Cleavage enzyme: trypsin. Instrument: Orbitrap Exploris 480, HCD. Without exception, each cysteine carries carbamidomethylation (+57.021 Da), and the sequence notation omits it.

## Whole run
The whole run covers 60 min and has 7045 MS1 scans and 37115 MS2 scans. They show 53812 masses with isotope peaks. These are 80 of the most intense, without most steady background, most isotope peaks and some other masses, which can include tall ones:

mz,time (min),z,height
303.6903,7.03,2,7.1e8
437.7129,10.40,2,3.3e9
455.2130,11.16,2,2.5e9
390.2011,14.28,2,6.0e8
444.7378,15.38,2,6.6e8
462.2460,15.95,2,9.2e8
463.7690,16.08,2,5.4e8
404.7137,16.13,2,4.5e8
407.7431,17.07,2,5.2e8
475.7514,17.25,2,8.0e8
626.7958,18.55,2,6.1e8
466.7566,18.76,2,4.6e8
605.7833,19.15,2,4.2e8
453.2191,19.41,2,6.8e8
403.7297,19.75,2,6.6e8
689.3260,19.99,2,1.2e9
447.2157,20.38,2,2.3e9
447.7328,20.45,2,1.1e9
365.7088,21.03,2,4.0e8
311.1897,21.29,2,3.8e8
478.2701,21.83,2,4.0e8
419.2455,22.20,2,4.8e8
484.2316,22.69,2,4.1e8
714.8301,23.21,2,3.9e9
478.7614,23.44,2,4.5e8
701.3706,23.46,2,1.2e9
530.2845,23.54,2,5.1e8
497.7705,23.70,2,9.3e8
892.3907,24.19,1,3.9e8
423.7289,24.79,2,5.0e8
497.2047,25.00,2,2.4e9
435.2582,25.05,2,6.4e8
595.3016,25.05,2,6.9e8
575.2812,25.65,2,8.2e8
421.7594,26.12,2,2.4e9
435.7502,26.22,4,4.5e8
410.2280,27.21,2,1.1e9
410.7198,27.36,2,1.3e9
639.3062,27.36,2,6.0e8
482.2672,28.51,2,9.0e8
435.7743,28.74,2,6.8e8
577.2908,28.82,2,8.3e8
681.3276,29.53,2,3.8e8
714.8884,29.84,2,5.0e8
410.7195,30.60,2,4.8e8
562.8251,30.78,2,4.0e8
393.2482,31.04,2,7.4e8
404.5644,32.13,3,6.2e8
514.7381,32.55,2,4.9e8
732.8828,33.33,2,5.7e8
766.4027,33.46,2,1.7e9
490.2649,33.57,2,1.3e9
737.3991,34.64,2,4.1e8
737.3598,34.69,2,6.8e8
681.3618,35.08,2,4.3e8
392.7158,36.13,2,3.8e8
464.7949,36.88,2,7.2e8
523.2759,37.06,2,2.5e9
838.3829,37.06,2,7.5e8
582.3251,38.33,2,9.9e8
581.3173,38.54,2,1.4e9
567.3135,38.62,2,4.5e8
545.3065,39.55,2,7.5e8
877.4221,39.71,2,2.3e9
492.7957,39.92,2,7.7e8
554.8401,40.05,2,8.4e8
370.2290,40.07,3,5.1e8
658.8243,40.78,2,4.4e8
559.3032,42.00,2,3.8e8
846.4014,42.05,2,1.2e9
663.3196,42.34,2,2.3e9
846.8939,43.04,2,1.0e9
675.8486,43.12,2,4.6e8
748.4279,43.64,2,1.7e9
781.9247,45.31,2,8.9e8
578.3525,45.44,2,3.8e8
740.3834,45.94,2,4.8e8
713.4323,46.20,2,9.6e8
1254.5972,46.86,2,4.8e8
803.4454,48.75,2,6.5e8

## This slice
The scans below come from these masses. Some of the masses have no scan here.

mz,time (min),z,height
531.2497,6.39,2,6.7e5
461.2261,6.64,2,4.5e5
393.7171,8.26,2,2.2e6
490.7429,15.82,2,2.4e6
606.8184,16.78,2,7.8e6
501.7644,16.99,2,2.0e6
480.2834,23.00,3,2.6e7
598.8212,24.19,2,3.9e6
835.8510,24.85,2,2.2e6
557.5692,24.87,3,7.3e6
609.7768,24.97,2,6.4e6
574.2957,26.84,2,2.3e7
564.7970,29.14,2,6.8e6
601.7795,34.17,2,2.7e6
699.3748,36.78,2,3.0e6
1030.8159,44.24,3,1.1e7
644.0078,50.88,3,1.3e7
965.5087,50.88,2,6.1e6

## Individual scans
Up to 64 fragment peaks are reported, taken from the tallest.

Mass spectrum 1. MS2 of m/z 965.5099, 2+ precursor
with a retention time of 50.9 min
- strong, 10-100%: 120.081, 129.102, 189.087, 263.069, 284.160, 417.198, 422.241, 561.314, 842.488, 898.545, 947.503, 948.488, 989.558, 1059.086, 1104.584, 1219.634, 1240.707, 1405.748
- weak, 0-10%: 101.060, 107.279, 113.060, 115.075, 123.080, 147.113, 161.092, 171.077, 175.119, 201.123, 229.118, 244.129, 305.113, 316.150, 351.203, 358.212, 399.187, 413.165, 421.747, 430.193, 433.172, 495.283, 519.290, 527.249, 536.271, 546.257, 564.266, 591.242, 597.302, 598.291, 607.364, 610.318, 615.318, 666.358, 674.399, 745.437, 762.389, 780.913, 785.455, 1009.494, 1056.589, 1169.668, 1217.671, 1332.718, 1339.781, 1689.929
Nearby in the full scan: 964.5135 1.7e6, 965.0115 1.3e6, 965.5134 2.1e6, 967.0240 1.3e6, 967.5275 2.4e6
Assignments: 147.113 -> y1+ +K, 1056.589 -> y10+, 1169.668 -> y11+ +L, 1240.707 -> y12+ +A, 1339.781 -> y13+ +V, 263.069 -> b2+ +DM(+15.99), 591.242 -> b6+, 129.102 -> y1-H2O+, 201.123 -> y2-NH3+, 399.187 -> b4-CH4SO+, 527.249 -> b6-CH4SO+, 120.081 -> immonium F
Peptide candidates:
1. DM(+15.99)VTGAVALAEFAHIVAAK (0.90)

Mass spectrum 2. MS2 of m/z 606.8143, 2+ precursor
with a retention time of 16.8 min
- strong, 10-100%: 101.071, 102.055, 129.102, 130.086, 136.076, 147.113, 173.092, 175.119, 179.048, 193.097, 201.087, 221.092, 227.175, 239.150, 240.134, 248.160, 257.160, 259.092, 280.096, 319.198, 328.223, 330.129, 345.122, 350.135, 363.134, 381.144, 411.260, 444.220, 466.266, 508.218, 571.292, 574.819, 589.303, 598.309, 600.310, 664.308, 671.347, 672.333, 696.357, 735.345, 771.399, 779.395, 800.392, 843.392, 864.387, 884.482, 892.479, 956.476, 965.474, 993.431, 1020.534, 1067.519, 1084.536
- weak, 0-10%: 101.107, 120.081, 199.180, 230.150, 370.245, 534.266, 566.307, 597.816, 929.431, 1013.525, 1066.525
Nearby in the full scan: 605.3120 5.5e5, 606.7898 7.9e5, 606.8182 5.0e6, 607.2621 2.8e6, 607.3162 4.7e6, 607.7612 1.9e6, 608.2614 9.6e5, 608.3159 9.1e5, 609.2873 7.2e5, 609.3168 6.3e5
Assignments: 147.113 -> y1+ +K, 248.160 -> y2+ +T, 319.198 -> y3+ +A, 466.266 -> y4+ +F, 696.357 -> y6+ +TE, 843.392 -> y7+ +M(+15.99), 956.476 -> y8+ +I, 1084.536 -> y9+ +Q, 257.160 -> b2+ +KQ, 370.245 -> b3+ +I, 965.474 -> b8+, 1066.525 -> b9+ +T, 129.102 -> y1-H2O+, 130.086 -> y1-NH3+, 230.150 -> y2-H2O+, 779.395 -> y7-CH4SO+, 892.479 -> y8-CH4SO+, 1020.534 -> y9-CH4SO+, 239.150 -> b2-H2O+, 240.134 -> b2-NH3+, 101.107 -> a1+, 574.819 -> parent-CH4SO++, 597.816 -> parent-H2O++, 598.309 -> parent-NH3++, 101.071 -> immonium Q, 102.055 -> immonium E, 120.081 -> immonium F, 1067.519 -> b9+ iso1
Peptide candidates:
1. KQIM(+15.99)TEFATK (0.90)

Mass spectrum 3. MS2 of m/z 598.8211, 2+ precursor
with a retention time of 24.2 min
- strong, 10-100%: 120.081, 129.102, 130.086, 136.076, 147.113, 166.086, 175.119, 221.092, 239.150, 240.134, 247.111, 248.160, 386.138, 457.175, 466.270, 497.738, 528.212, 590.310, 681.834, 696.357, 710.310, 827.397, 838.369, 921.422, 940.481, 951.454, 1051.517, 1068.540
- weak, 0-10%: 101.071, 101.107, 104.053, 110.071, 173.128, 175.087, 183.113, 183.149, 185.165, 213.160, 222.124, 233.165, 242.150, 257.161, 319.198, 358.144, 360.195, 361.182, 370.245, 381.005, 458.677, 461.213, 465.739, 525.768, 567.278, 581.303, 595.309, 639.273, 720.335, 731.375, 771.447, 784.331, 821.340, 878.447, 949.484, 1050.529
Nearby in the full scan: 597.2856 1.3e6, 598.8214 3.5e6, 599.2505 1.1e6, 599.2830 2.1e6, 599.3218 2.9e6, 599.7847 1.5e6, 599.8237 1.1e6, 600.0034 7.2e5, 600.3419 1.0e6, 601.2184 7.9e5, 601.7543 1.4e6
Compared with scan 2, the neutral mass is about 15.99 Da lighter. Recurring here: scan 2's b2+, b3+, y1+, y2+, y3+, y4+ and y6+. Moved by the same mass: scan 2's b8+ to 949.484, b9+ to 1050.529, y7+ to 827.397, y8+ to 940.481, y9+ to 1068.540.
Assignments: 147.113 -> y1+ +K, 248.160 -> y2+ +T, 319.198 -> y3+ +A, 466.270 -> y4+ +F, 595.309 -> y5+ +E, 696.357 -> y6+ +T, 827.397 -> y7+ +M, 940.481 -> y8+ +I, 1068.540 -> y9+ +Q, 257.161 -> b2+ +KQ, 370.245 -> b3+ +I, 731.375 -> b6+ +MTE, 878.447 -> b7+ +F, 949.484 -> b8+ +A, 1050.529 -> b9+ +T, 525.768 -> b9++, 129.102 -> y1-H2O+, 130.086 -> y1-NH3+, 1051.517 -> y9-NH3+, 239.150 -> b2-H2O+, 240.134 -> b2-NH3+, 101.107 -> a1+, 590.310 -> parent-NH3++, 101.071 -> immonium Q, 104.053 -> immonium M, 120.081 -> immonium F
Peptide candidates:
1. KQIMTEFATK (0.99)
Further peaks fit a co-eluting peptide: VM(+15.99)LQAYDEGR, charge 2, m/z 599.28; its peaks: 175.119 -> y1+, 247.111 -> b2+, 360.195 -> b3+, 361.182 -> y3+, 639.273 -> y5+, 710.310 -> y6+, 838.369 -> y7+, 951.454 -> y8+

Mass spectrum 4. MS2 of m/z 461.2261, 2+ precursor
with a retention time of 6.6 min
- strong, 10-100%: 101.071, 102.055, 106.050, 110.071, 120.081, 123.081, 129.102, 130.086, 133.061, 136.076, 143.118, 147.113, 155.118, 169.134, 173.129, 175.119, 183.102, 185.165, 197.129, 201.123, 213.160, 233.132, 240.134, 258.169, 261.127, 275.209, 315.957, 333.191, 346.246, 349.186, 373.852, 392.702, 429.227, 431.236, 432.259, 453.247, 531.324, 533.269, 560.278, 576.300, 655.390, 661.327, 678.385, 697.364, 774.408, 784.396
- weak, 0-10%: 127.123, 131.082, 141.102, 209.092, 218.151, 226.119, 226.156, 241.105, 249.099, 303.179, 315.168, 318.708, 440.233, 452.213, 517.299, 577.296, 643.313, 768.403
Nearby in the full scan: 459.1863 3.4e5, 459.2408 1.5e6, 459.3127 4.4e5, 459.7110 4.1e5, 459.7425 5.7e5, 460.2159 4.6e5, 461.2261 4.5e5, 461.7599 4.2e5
Assignments: 175.119 -> y1+ +R, 303.179 -> y2+ +Q, 431.236 -> y3+ +Q, 560.278 -> y4+ +E, 661.327 -> y5+ +T, 774.408 -> y6+ +L, 261.127 -> b2+ +M(+15.99)L, 643.313 -> y5-H2O+, 197.129 -> b2-CH4SO+, 233.132 -> a2+, 429.227 -> parent-CH4SO++, 101.071 -> immonium Q, 102.055 -> immonium E
Peptide candidates:
1. M(+15.99)LTEQQR (0.99)

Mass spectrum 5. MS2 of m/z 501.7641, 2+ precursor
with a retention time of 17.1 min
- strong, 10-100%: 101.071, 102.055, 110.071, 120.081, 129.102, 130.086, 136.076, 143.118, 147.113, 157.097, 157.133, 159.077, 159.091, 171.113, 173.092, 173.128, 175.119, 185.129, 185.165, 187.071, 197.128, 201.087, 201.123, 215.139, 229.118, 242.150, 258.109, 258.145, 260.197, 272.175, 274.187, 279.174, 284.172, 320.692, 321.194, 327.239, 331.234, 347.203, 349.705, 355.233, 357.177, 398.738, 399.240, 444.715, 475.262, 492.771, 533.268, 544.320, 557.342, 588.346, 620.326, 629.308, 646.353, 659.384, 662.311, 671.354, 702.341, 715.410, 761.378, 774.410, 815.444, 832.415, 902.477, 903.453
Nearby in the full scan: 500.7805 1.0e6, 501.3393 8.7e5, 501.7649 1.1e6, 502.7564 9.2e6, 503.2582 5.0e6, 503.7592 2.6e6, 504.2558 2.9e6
Assignments: 175.119 -> y1+ +R, 533.268 -> y5+, 646.353 -> y6+ +L, 761.378 -> y7+ +D, 832.415 -> y8+ +A, 903.453 -> y9+ +A, 171.113 -> b2+ +VA, 242.150 -> b3+ +A, 357.177 -> b4+ +D, 143.118 -> a2+, 258.109 -> int(AAD), 102.055 -> immonium E
Peptide candidates:
1. VAADLGATER (0.99)

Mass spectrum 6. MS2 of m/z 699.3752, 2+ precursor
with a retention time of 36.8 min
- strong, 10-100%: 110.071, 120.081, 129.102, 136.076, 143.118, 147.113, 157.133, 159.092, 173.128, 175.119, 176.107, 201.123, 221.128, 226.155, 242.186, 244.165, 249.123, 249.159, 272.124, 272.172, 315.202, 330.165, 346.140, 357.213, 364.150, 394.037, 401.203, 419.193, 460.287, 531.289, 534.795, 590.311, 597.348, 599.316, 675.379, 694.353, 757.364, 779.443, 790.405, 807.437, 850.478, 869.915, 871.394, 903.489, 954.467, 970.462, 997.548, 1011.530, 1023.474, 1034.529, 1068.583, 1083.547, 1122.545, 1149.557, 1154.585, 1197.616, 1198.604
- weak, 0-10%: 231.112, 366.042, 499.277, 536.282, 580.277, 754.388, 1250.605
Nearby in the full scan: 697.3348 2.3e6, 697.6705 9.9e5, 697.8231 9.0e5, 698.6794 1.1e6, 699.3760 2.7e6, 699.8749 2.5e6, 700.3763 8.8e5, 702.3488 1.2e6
Assignments: 147.113 -> y1+ +K, 244.165 -> y2+ +P, 315.202 -> y3+ +A, 779.443 -> y7+, 850.478 -> y8+ +A, 997.548 -> y9+ +F, 499.277 -> y9++, 1068.583 -> y10+ +A, 534.795 -> y10++, 1197.616 -> y11+ +E, 599.316 -> y11++, 201.123 -> b2+ +TV, 330.165 -> b3+ +E, 401.203 -> b4+ +A, 871.394 -> b8+, 970.462 -> b9+ +V, 1083.547 -> b10+ +I, 1154.585 -> b11+ +A, 129.102 -> y1-H2O+, 226.155 -> y2-H2O+, 590.311 -> y11-H2O++, 173.128 -> a2+, 419.193 -> int(EAFA), 110.071 -> immonium H, 120.081 -> immonium F
Peptide candidates:
1. TVEAFAHDVIAPK (0.99)
Further peaks fit a co-eluting peptide: FTDMIDGQTITR, charge 2, m/z 699.34; its peaks: 175.119 -> y1+, 249.123 -> b2+, 364.150 -> b3+, 675.379 -> y6+, 790.405 -> y7+, 903.489 -> y8+, 1034.529 -> y9+, 1149.557 -> y10+, 1250.605 -> y11+

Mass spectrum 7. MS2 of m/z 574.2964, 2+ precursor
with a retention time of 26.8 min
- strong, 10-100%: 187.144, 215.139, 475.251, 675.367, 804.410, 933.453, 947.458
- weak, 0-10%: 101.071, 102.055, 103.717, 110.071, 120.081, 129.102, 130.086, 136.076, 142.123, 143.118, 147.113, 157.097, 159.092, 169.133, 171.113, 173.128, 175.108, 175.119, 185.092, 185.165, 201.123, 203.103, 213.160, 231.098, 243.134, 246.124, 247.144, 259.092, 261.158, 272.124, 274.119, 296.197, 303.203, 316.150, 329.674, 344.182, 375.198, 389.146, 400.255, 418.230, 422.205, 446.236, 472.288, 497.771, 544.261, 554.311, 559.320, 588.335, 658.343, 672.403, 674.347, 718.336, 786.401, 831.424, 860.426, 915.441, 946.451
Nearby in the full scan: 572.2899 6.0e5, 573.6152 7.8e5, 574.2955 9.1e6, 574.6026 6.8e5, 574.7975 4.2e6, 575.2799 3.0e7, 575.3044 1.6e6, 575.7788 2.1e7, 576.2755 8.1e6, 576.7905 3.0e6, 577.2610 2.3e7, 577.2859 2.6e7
Assignments: 147.113 -> y1+ +K, 303.203 -> y3+ +GV, 418.230 -> y4+ +D, 475.251 -> y5+ +G, 588.335 -> y6+ +L, 675.367 -> y7+ +S, 804.410 -> y8+ +E, 933.453 -> y9+ +E, 215.139 -> b2+ +TI, 344.182 -> b3+ +E, 129.102 -> y1-H2O+, 130.086 -> y1-NH3+, 658.343 -> y7-NH3+, 329.674 -> y7-NH3++, 786.401 -> y8-H2O+, 915.441 -> y9-H2O+, 187.144 -> a2+, 143.118 -> int(LG-CO), 157.097 -> int(GV), 171.113 -> int(LG), 173.128 -> int(SL-CO), 201.123 -> int(SL), 231.098 -> int(EE-CO), 243.134 -> int(IE), 259.092 -> int(EE), 272.124 -> int(DGV), 102.055 -> immonium E
Peptide candidates:
1. TIEESLGDGVK (0.99)

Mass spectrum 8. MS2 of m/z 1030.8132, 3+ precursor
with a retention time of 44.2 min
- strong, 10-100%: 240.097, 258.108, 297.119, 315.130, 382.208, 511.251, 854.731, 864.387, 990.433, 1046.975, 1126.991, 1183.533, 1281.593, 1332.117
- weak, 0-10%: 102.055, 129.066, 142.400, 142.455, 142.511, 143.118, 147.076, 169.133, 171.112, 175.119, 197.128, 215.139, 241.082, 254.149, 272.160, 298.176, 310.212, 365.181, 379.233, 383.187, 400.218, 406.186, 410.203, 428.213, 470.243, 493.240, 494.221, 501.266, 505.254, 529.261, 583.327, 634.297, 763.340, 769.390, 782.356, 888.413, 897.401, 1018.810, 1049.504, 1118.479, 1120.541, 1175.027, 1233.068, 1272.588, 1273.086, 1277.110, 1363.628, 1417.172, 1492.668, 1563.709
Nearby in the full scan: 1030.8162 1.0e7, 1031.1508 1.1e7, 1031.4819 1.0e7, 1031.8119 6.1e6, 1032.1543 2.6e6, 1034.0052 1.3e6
Assignments: 175.119 -> y1+ +R, 406.186 -> y3+ +CA, 505.254 -> y4+ +V, 634.297 -> y5+ +E, 763.340 -> y6+ +E, 864.387 -> y7+ +T, 1049.504 -> y9+ +GK, 1120.541 -> y10+ +A, 1363.628 -> y12+ +NE, 1492.668 -> y13+ +E, 1563.709 -> y14+ +A, 782.356 -> y14++, 897.401 -> y16++ +TE, 990.433 -> y18++ +GE, 1046.975 -> y19++ +I, 1126.991 -> y20++ +C, 1183.533 -> y21++ +L, 1233.068 -> y22++ +V, 1281.593 -> y23++ +P, 1332.117 -> y24++ +T, 1417.172 -> y26++ +GL, 258.108 -> b2+ +EQ, 315.130 -> b3+ +G, 428.213 -> b4+ +L, 529.261 -> b5+ +T, 1118.479 -> y20-NH3++, 1175.027 -> y21-NH3++, 1272.588 -> y23-H2O++, 1273.086 -> y23-NH3++, 240.097 -> b2-H2O+, 241.082 -> b2-NH3+, 297.119 -> b3-H2O+, 410.203 -> b4-H2O+, 511.251 -> b5-H2O+, 102.055 -> a1+, 400.218 -> a4+, 501.266 -> a5+, 129.066 -> int(AG), 143.118 -> int(GL-CO), 169.133 -> int(PV-CO), 171.112 -> int(GL), 197.128 -> int(PV), 215.139 -> int(LT), 254.149 -> int(GLT-H2O), 272.160 -> int(GLT), 298.176 -> int(TPV), 310.212 -> int(PVL), 470.243 -> int(PVLC), 583.327 -> int(PVLCI)
Peptide candidates:
1. EQGLTPVLCIGETEAENEAGKTEEVCAR (0.99)

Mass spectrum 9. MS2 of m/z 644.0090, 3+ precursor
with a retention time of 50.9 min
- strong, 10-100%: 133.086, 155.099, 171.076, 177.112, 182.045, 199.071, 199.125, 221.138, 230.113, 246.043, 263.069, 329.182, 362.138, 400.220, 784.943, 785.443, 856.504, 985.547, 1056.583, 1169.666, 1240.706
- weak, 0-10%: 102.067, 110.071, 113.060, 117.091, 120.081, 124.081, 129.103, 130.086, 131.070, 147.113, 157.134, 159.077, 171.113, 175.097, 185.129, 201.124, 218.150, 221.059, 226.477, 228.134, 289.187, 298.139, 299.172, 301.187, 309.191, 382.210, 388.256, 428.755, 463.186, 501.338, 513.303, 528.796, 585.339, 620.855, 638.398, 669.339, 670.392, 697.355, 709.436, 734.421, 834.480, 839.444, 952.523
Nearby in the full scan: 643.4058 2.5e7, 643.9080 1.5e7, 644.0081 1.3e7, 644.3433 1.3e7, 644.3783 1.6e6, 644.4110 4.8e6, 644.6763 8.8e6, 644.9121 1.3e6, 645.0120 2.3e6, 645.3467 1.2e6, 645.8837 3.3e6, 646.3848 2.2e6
The same neutral mass as scan 1, in a different charge state and at about the same time. The peaks in common include that scan's b2+, y1+, y10+, y11+ and y12+.
Assignments: 147.113 -> y1+ +K, 218.150 -> y2+ +A, 289.187 -> y3+ +A, 388.256 -> y4+ +V, 501.338 -> y5+ +I, 638.398 -> y6+ +H, 709.436 -> y7+ +A, 856.504 -> y8+ +F, 428.755 -> y8++, 985.547 -> y9+ +E, 1056.583 -> y10+ +A, 528.796 -> y10++, 1169.666 -> y11+ +L, 585.339 -> y11++, 1240.706 -> y12+ +A, 620.855 -> y12++, 670.392 -> y13++ +V, 734.421 -> y15++ +GA, 784.943 -> y16++ +T, 834.480 -> y17++ +V, 263.069 -> b2+ +DM(+15.99), 362.138 -> b3+ +V, 463.186 -> b4+ +T, 129.103 -> y1-H2O+, 130.086 -> y1-NH3+, 201.124 -> y2-NH3+, 199.071 -> b2-CH4SO+, 298.139 -> b3-CH4SO+, 697.355 -> b8-CH4SO+, 157.134 -> int(AL-CO), 159.077 -> int(TG), 171.113 -> int(AV), 185.129 -> int(AL), 228.134 -> int(GAV), 230.113 -> int(TGA), 299.172 -> int(GAVA), 329.182 -> int(VTGA), 110.071 -> immonium H, 120.081 -> immonium F, 785.443 -> y16++ iso1
Peptide candidates:
1. DM(+15.99)VTGAVALAEFAHIVAAK (0.99)

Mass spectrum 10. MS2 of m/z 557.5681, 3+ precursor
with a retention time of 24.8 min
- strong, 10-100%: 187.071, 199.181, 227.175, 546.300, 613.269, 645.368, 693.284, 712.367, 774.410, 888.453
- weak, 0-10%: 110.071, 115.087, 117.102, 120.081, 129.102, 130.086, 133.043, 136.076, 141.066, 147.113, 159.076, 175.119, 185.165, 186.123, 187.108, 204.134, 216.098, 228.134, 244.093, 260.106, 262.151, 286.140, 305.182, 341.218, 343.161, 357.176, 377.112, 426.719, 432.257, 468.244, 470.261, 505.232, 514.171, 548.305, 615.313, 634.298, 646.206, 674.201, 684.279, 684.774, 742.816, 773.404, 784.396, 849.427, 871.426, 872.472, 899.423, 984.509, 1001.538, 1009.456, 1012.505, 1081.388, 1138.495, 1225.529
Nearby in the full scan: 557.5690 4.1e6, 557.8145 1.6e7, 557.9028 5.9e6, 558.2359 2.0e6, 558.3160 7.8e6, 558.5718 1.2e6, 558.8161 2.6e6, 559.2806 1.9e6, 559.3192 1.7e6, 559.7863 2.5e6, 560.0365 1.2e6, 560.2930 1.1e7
Assignments: 147.113 -> y1+ +K, 204.134 -> y2+ +G, 305.182 -> y3+ +T, 468.244 -> y4+ +Y, 615.313 -> y5+ +F, 712.367 -> y6+ +P, 849.427 -> y7+ +H, 1009.456 -> y8+ +C, 505.232 -> y8++, 1138.495 -> y9+ +E, 1225.529 -> y10+ +S, 613.269 -> y10++, 693.284 -> y11++ +C, 742.816 -> y12++ +V, 187.071 -> b2+ +AD, 286.140 -> b3+ +V, 129.102 -> y1-H2O+, 130.086 -> y1-NH3+, 186.123 -> y2-H2O+, 187.108 -> y2-NH3+, 684.279 -> y11-H2O++, 684.774 -> y11-NH3++, 159.076 -> a2+, 377.112 -> int(CSE), 514.171 -> int(SECH), 110.071 -> immonium H, 120.081 -> immonium F, 133.043 -> immonium C(cam), 136.076 -> immonium Y
Peptide candidates:
1. ADVCSECHPFYTGK (0.99)
Further peaks fit a co-eluting peptide: IINEVNGISR, charge 2, m/z 557.81; its peaks: 175.119 -> y1+, 227.175 -> b2+, 262.151 -> y2+, 341.218 -> b3+, 432.257 -> y4+, 470.261 -> b4+, 546.300 -> y5+, 645.368 -> y6+, 774.410 -> y7+, 888.453 -> y8+, 1001.538 -> y9+

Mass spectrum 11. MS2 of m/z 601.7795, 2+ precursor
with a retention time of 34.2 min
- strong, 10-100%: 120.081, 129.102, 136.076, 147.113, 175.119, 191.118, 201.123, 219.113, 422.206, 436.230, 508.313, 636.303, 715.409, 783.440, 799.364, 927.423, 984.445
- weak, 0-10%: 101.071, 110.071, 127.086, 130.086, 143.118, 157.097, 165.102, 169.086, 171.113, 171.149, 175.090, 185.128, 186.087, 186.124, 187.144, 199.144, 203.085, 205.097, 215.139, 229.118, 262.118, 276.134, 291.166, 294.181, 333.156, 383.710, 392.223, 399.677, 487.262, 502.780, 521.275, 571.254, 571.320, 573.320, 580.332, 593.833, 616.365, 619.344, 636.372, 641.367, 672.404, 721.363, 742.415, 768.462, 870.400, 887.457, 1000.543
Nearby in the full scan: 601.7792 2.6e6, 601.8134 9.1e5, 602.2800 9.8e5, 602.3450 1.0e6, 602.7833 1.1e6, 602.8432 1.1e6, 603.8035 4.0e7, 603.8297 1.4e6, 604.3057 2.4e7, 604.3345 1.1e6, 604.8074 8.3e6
Assignments: 147.113 -> y1+ +K, 291.166 -> y3+ +GS, 422.206 -> y4+ +M, 521.275 -> y5+ +V, 636.303 -> y6+ +D, 799.364 -> y7+ +Y, 870.400 -> y8+ +A, 927.423 -> y9+ +G, 984.445 -> y10+ +G, 219.113 -> b2+ +AF, 276.134 -> b3+ +G, 333.156 -> b4+ +G, 129.102 -> y1-H2O+, 130.086 -> y1-NH3+, 191.118 -> a2+, 186.087 -> int(GGA), 205.097 -> int(FG), 262.118 -> int(FGG), 120.081 -> immonium F, 136.076 -> immonium Y
Peptide candidates:
1. AFGGAYDVMGSK (0.99)

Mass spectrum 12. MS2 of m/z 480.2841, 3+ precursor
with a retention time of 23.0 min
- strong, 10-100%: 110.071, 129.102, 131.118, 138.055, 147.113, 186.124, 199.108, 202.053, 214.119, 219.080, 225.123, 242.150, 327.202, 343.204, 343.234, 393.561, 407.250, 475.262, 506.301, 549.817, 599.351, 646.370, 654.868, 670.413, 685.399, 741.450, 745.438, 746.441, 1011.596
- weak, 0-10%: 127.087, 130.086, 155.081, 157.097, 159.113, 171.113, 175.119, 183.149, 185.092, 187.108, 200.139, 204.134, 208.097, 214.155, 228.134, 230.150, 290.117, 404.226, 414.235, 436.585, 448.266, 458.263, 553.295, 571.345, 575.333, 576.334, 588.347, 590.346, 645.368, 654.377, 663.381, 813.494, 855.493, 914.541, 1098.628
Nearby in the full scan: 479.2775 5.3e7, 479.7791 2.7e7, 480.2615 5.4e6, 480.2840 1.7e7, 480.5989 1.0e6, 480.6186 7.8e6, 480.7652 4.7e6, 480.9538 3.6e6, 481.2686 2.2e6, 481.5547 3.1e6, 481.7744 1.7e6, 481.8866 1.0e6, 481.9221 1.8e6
Assignments: 175.119 -> y1+ +R, 404.226 -> y3+ +TQ, 475.262 -> y4+ +A, 588.347 -> y5+ +L, 685.399 -> y6+ +P, 343.204 -> y6++, 813.494 -> y7+ +K, 407.250 -> y7++, 914.541 -> y8+ +T, 1011.596 -> y9+ +P, 506.301 -> y9++, 1098.628 -> y10+ +S, 549.817 -> y10++, 599.351 -> y11++ +V, 663.381 -> y12++ +Q, 242.150 -> b2+ +IQ, 590.346 -> y11-H2O++, 654.377 -> y12-H2O++, 654.868 -> y12-NH3++, 225.123 -> b2-NH3+, 214.155 -> a2+, 157.097 -> int(SP-CO), 159.113 -> int(VS-CO), 171.113 -> int(PT-CO), 185.092 -> int(SP), 187.108 -> int(VS), 199.108 -> int(PT), 200.139 -> int(QV-CO), 228.134 -> int(QV), 230.150 -> int(TK), 327.202 -> int(PTK), 414.235 -> int(SPTK)
Peptide candidates:
1. IQVSPTKPLATQR (0.99)

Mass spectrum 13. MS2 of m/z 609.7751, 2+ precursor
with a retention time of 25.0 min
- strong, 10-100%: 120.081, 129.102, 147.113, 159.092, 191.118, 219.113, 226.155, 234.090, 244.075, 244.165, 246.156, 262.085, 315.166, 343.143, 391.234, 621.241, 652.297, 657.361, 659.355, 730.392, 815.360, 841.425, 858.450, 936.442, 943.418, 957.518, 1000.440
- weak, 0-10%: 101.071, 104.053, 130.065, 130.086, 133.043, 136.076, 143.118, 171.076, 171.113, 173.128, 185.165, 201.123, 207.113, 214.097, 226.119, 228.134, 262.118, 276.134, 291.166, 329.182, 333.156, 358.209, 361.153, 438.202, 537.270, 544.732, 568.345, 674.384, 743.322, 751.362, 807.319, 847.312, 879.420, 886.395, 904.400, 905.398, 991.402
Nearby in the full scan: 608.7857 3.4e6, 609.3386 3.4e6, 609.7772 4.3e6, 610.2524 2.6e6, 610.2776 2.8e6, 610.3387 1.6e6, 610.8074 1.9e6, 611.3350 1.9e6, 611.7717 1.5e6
Relative to scan 11, the neutral mass is about 15.99 Da heavier. Shared peaks include scan 11's b2+, b3+, b4+, y1+ and y3+. Shifted by that mass: that scan's y4+ to 438.202, y5+ to 537.270, y6+ to 652.297, y7+ to 815.360, y8+ to 886.395.
Assignments: 147.113 -> y1+ +K, 291.166 -> y3+ +GS, 438.202 -> y4+ +M(+15.99), 537.270 -> y5+ +V, 652.297 -> y6+ +D, 815.360 -> y7+ +Y, 886.395 -> y8+ +A, 943.418 -> y9+ +G, 1000.440 -> y10+ +G, 219.113 -> b2+ +AF, 276.134 -> b3+ +G, 333.156 -> b4+ +G, 129.102 -> y1-H2O+, 130.086 -> y1-NH3+, 751.362 -> y7-CH4SO+, 879.420 -> y9-CH4SO+, 936.442 -> y10-CH4SO+, 191.118 -> a2+, 262.118 -> int(FGG), 104.053 -> immonium M, 120.081 -> immonium F, 136.076 -> immonium Y
Peptide candidates:
1. AFGGAYDVM(+15.99)GSK (0.99)
Further peaks fit a co-eluting peptide: CTVQAGLMNPK, charge 2, m/z 609.80; its peaks: 244.165 -> y2+, 262.085 -> b2+, 358.209 -> y3+, 361.153 -> b3+, 659.355 -> y6+, 730.392 -> y7+, 858.450 -> y8+, 957.518 -> y9+

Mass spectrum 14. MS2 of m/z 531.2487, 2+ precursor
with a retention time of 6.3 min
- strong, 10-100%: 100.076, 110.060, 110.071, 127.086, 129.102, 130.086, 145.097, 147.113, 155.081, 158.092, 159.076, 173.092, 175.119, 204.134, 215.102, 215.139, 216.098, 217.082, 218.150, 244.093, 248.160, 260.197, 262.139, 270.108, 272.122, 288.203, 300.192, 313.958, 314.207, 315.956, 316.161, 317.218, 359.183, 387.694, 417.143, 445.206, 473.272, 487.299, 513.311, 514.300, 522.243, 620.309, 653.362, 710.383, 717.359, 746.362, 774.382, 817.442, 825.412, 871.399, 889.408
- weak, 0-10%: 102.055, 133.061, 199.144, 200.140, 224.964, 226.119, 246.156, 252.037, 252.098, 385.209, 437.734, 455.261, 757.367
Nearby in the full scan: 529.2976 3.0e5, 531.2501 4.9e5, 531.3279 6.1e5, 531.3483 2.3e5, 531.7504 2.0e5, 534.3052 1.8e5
Assignments: 147.113 -> y1+ +K, 248.160 -> y2+ +T, 473.272 -> y4+ +PQ, 620.309 -> y5+ +M(+15.99), 717.359 -> y6+ +P, 359.183 -> y6++, 774.382 -> y7+ +G, 387.694 -> y7++, 889.408 -> y8+ +D, 445.206 -> y8++, 173.092 -> b2+ +AT, 129.102 -> y1-H2O+, 130.086 -> y1-NH3+, 455.261 -> y4-H2O+, 653.362 -> y6-CH4SO+, 710.383 -> y7-CH4SO+, 825.412 -> y8-CH4SO+, 871.399 -> y8-H2O+, 155.081 -> b2-H2O+, 270.108 -> b3-H2O+, 145.097 -> a2+, 522.243 -> parent-H2O++, 217.082 -> int(TD), 226.119 -> int(PQ), 417.143 -> int(DGPM(+15.99))
Peptide candidates:
1. ATDGPM(+15.99)PQTK (0.99)

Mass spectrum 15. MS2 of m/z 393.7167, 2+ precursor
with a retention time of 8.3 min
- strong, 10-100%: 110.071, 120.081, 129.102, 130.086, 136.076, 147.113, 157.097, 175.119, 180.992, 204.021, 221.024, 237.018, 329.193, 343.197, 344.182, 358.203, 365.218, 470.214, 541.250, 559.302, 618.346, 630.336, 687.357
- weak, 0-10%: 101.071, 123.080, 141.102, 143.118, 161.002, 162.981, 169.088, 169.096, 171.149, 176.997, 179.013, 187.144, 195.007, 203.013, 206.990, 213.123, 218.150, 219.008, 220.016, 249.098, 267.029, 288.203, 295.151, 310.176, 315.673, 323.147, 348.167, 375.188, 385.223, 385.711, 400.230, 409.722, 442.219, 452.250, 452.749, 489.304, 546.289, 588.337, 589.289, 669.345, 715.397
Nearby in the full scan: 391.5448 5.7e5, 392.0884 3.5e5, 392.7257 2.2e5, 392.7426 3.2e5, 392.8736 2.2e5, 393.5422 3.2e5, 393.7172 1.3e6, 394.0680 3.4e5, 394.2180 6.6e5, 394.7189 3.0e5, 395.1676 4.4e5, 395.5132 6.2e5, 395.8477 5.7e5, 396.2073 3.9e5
Assignments: 147.113 -> y1+ +K, 218.150 -> y2+ +A, 365.218 -> y3+ +F, 559.302 -> y5+ +GH, 630.336 -> y6+ +A, 315.673 -> y6++, 687.357 -> y7+ +G, 344.182 -> y7++, 157.097 -> b2+ +VG, 130.086 -> y1-NH3+, 129.102 -> a2+, 323.147 -> int(GAGH), 110.071 -> immonium H, 120.081 -> immonium F
Peptide candidates:
1. VGAGHFAK (0.99)

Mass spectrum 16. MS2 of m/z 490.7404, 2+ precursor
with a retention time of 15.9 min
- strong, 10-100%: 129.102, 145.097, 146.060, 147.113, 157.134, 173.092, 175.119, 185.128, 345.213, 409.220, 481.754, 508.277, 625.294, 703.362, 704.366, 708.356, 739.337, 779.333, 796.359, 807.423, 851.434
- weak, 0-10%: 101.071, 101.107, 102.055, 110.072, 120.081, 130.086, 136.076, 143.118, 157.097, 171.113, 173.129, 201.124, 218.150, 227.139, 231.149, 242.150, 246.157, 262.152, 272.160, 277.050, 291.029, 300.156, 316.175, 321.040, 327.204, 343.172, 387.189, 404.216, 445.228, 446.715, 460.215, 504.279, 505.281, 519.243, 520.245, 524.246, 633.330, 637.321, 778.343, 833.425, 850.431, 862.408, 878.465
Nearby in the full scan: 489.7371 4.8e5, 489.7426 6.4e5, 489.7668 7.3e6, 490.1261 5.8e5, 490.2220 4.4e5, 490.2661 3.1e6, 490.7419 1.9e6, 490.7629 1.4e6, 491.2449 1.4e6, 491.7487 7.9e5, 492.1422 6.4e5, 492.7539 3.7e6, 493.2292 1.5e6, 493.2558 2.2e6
Assignments: 175.119 -> y1+ +R, 246.157 -> y2+ +A, 409.220 -> y3+ +Y, 524.246 -> y4+ +D, 625.294 -> y5+ +T, 739.337 -> y6+ +N, 796.359 -> y7+ +G, 185.128 -> b2+ +AL, 242.150 -> b3+ +G, 778.343 -> y7-H2O+, 779.333 -> y7-NH3+, 446.715 -> y8-NH3++, 157.134 -> a2+, 136.076 -> immonium Y
Peptide candidates:
1. ALGNTDYAR (0.90)
Further peaks fit a co-eluting peptide: TAVAEYPTK, charge 2, m/z 490.26; its peaks: 147.113 -> y1+, 173.092 -> b2+, 272.160 -> b3+, 345.213 -> y3+, 508.277 -> y4+, 637.321 -> y5+, 708.356 -> y6+, 807.423 -> y7+, 878.465 -> y8+

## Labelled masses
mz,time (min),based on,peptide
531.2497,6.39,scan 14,ATDGPM(+15.99)PQTK
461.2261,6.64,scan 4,M(+15.99)LTEQQR
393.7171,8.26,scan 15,VGAGHFAK
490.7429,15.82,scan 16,ALGNTDYAR
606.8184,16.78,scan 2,KQIM(+15.99)TEFATK
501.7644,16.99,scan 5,VAADLGATER
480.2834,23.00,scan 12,IQVSPTKPLATQR
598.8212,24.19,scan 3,KQIMTEFATK
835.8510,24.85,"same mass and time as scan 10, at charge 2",ADVCSECHPFYTGK
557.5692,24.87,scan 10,ADVCSECHPFYTGK
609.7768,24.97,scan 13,AFGGAYDVM(+15.99)GSK
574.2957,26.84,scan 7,TIEESLGDGVK
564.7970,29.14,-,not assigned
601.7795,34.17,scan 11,AFGGAYDVMGSK
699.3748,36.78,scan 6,TVEAFAHDVIAPK
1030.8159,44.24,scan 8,EQGLTPVLCIGETEAENEAGKTEEVCAR
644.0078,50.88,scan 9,DM(+15.99)VTGAVALAEFAHIVAAK
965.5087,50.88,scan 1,DM(+15.99)VTGAVALAEFAHIVAAK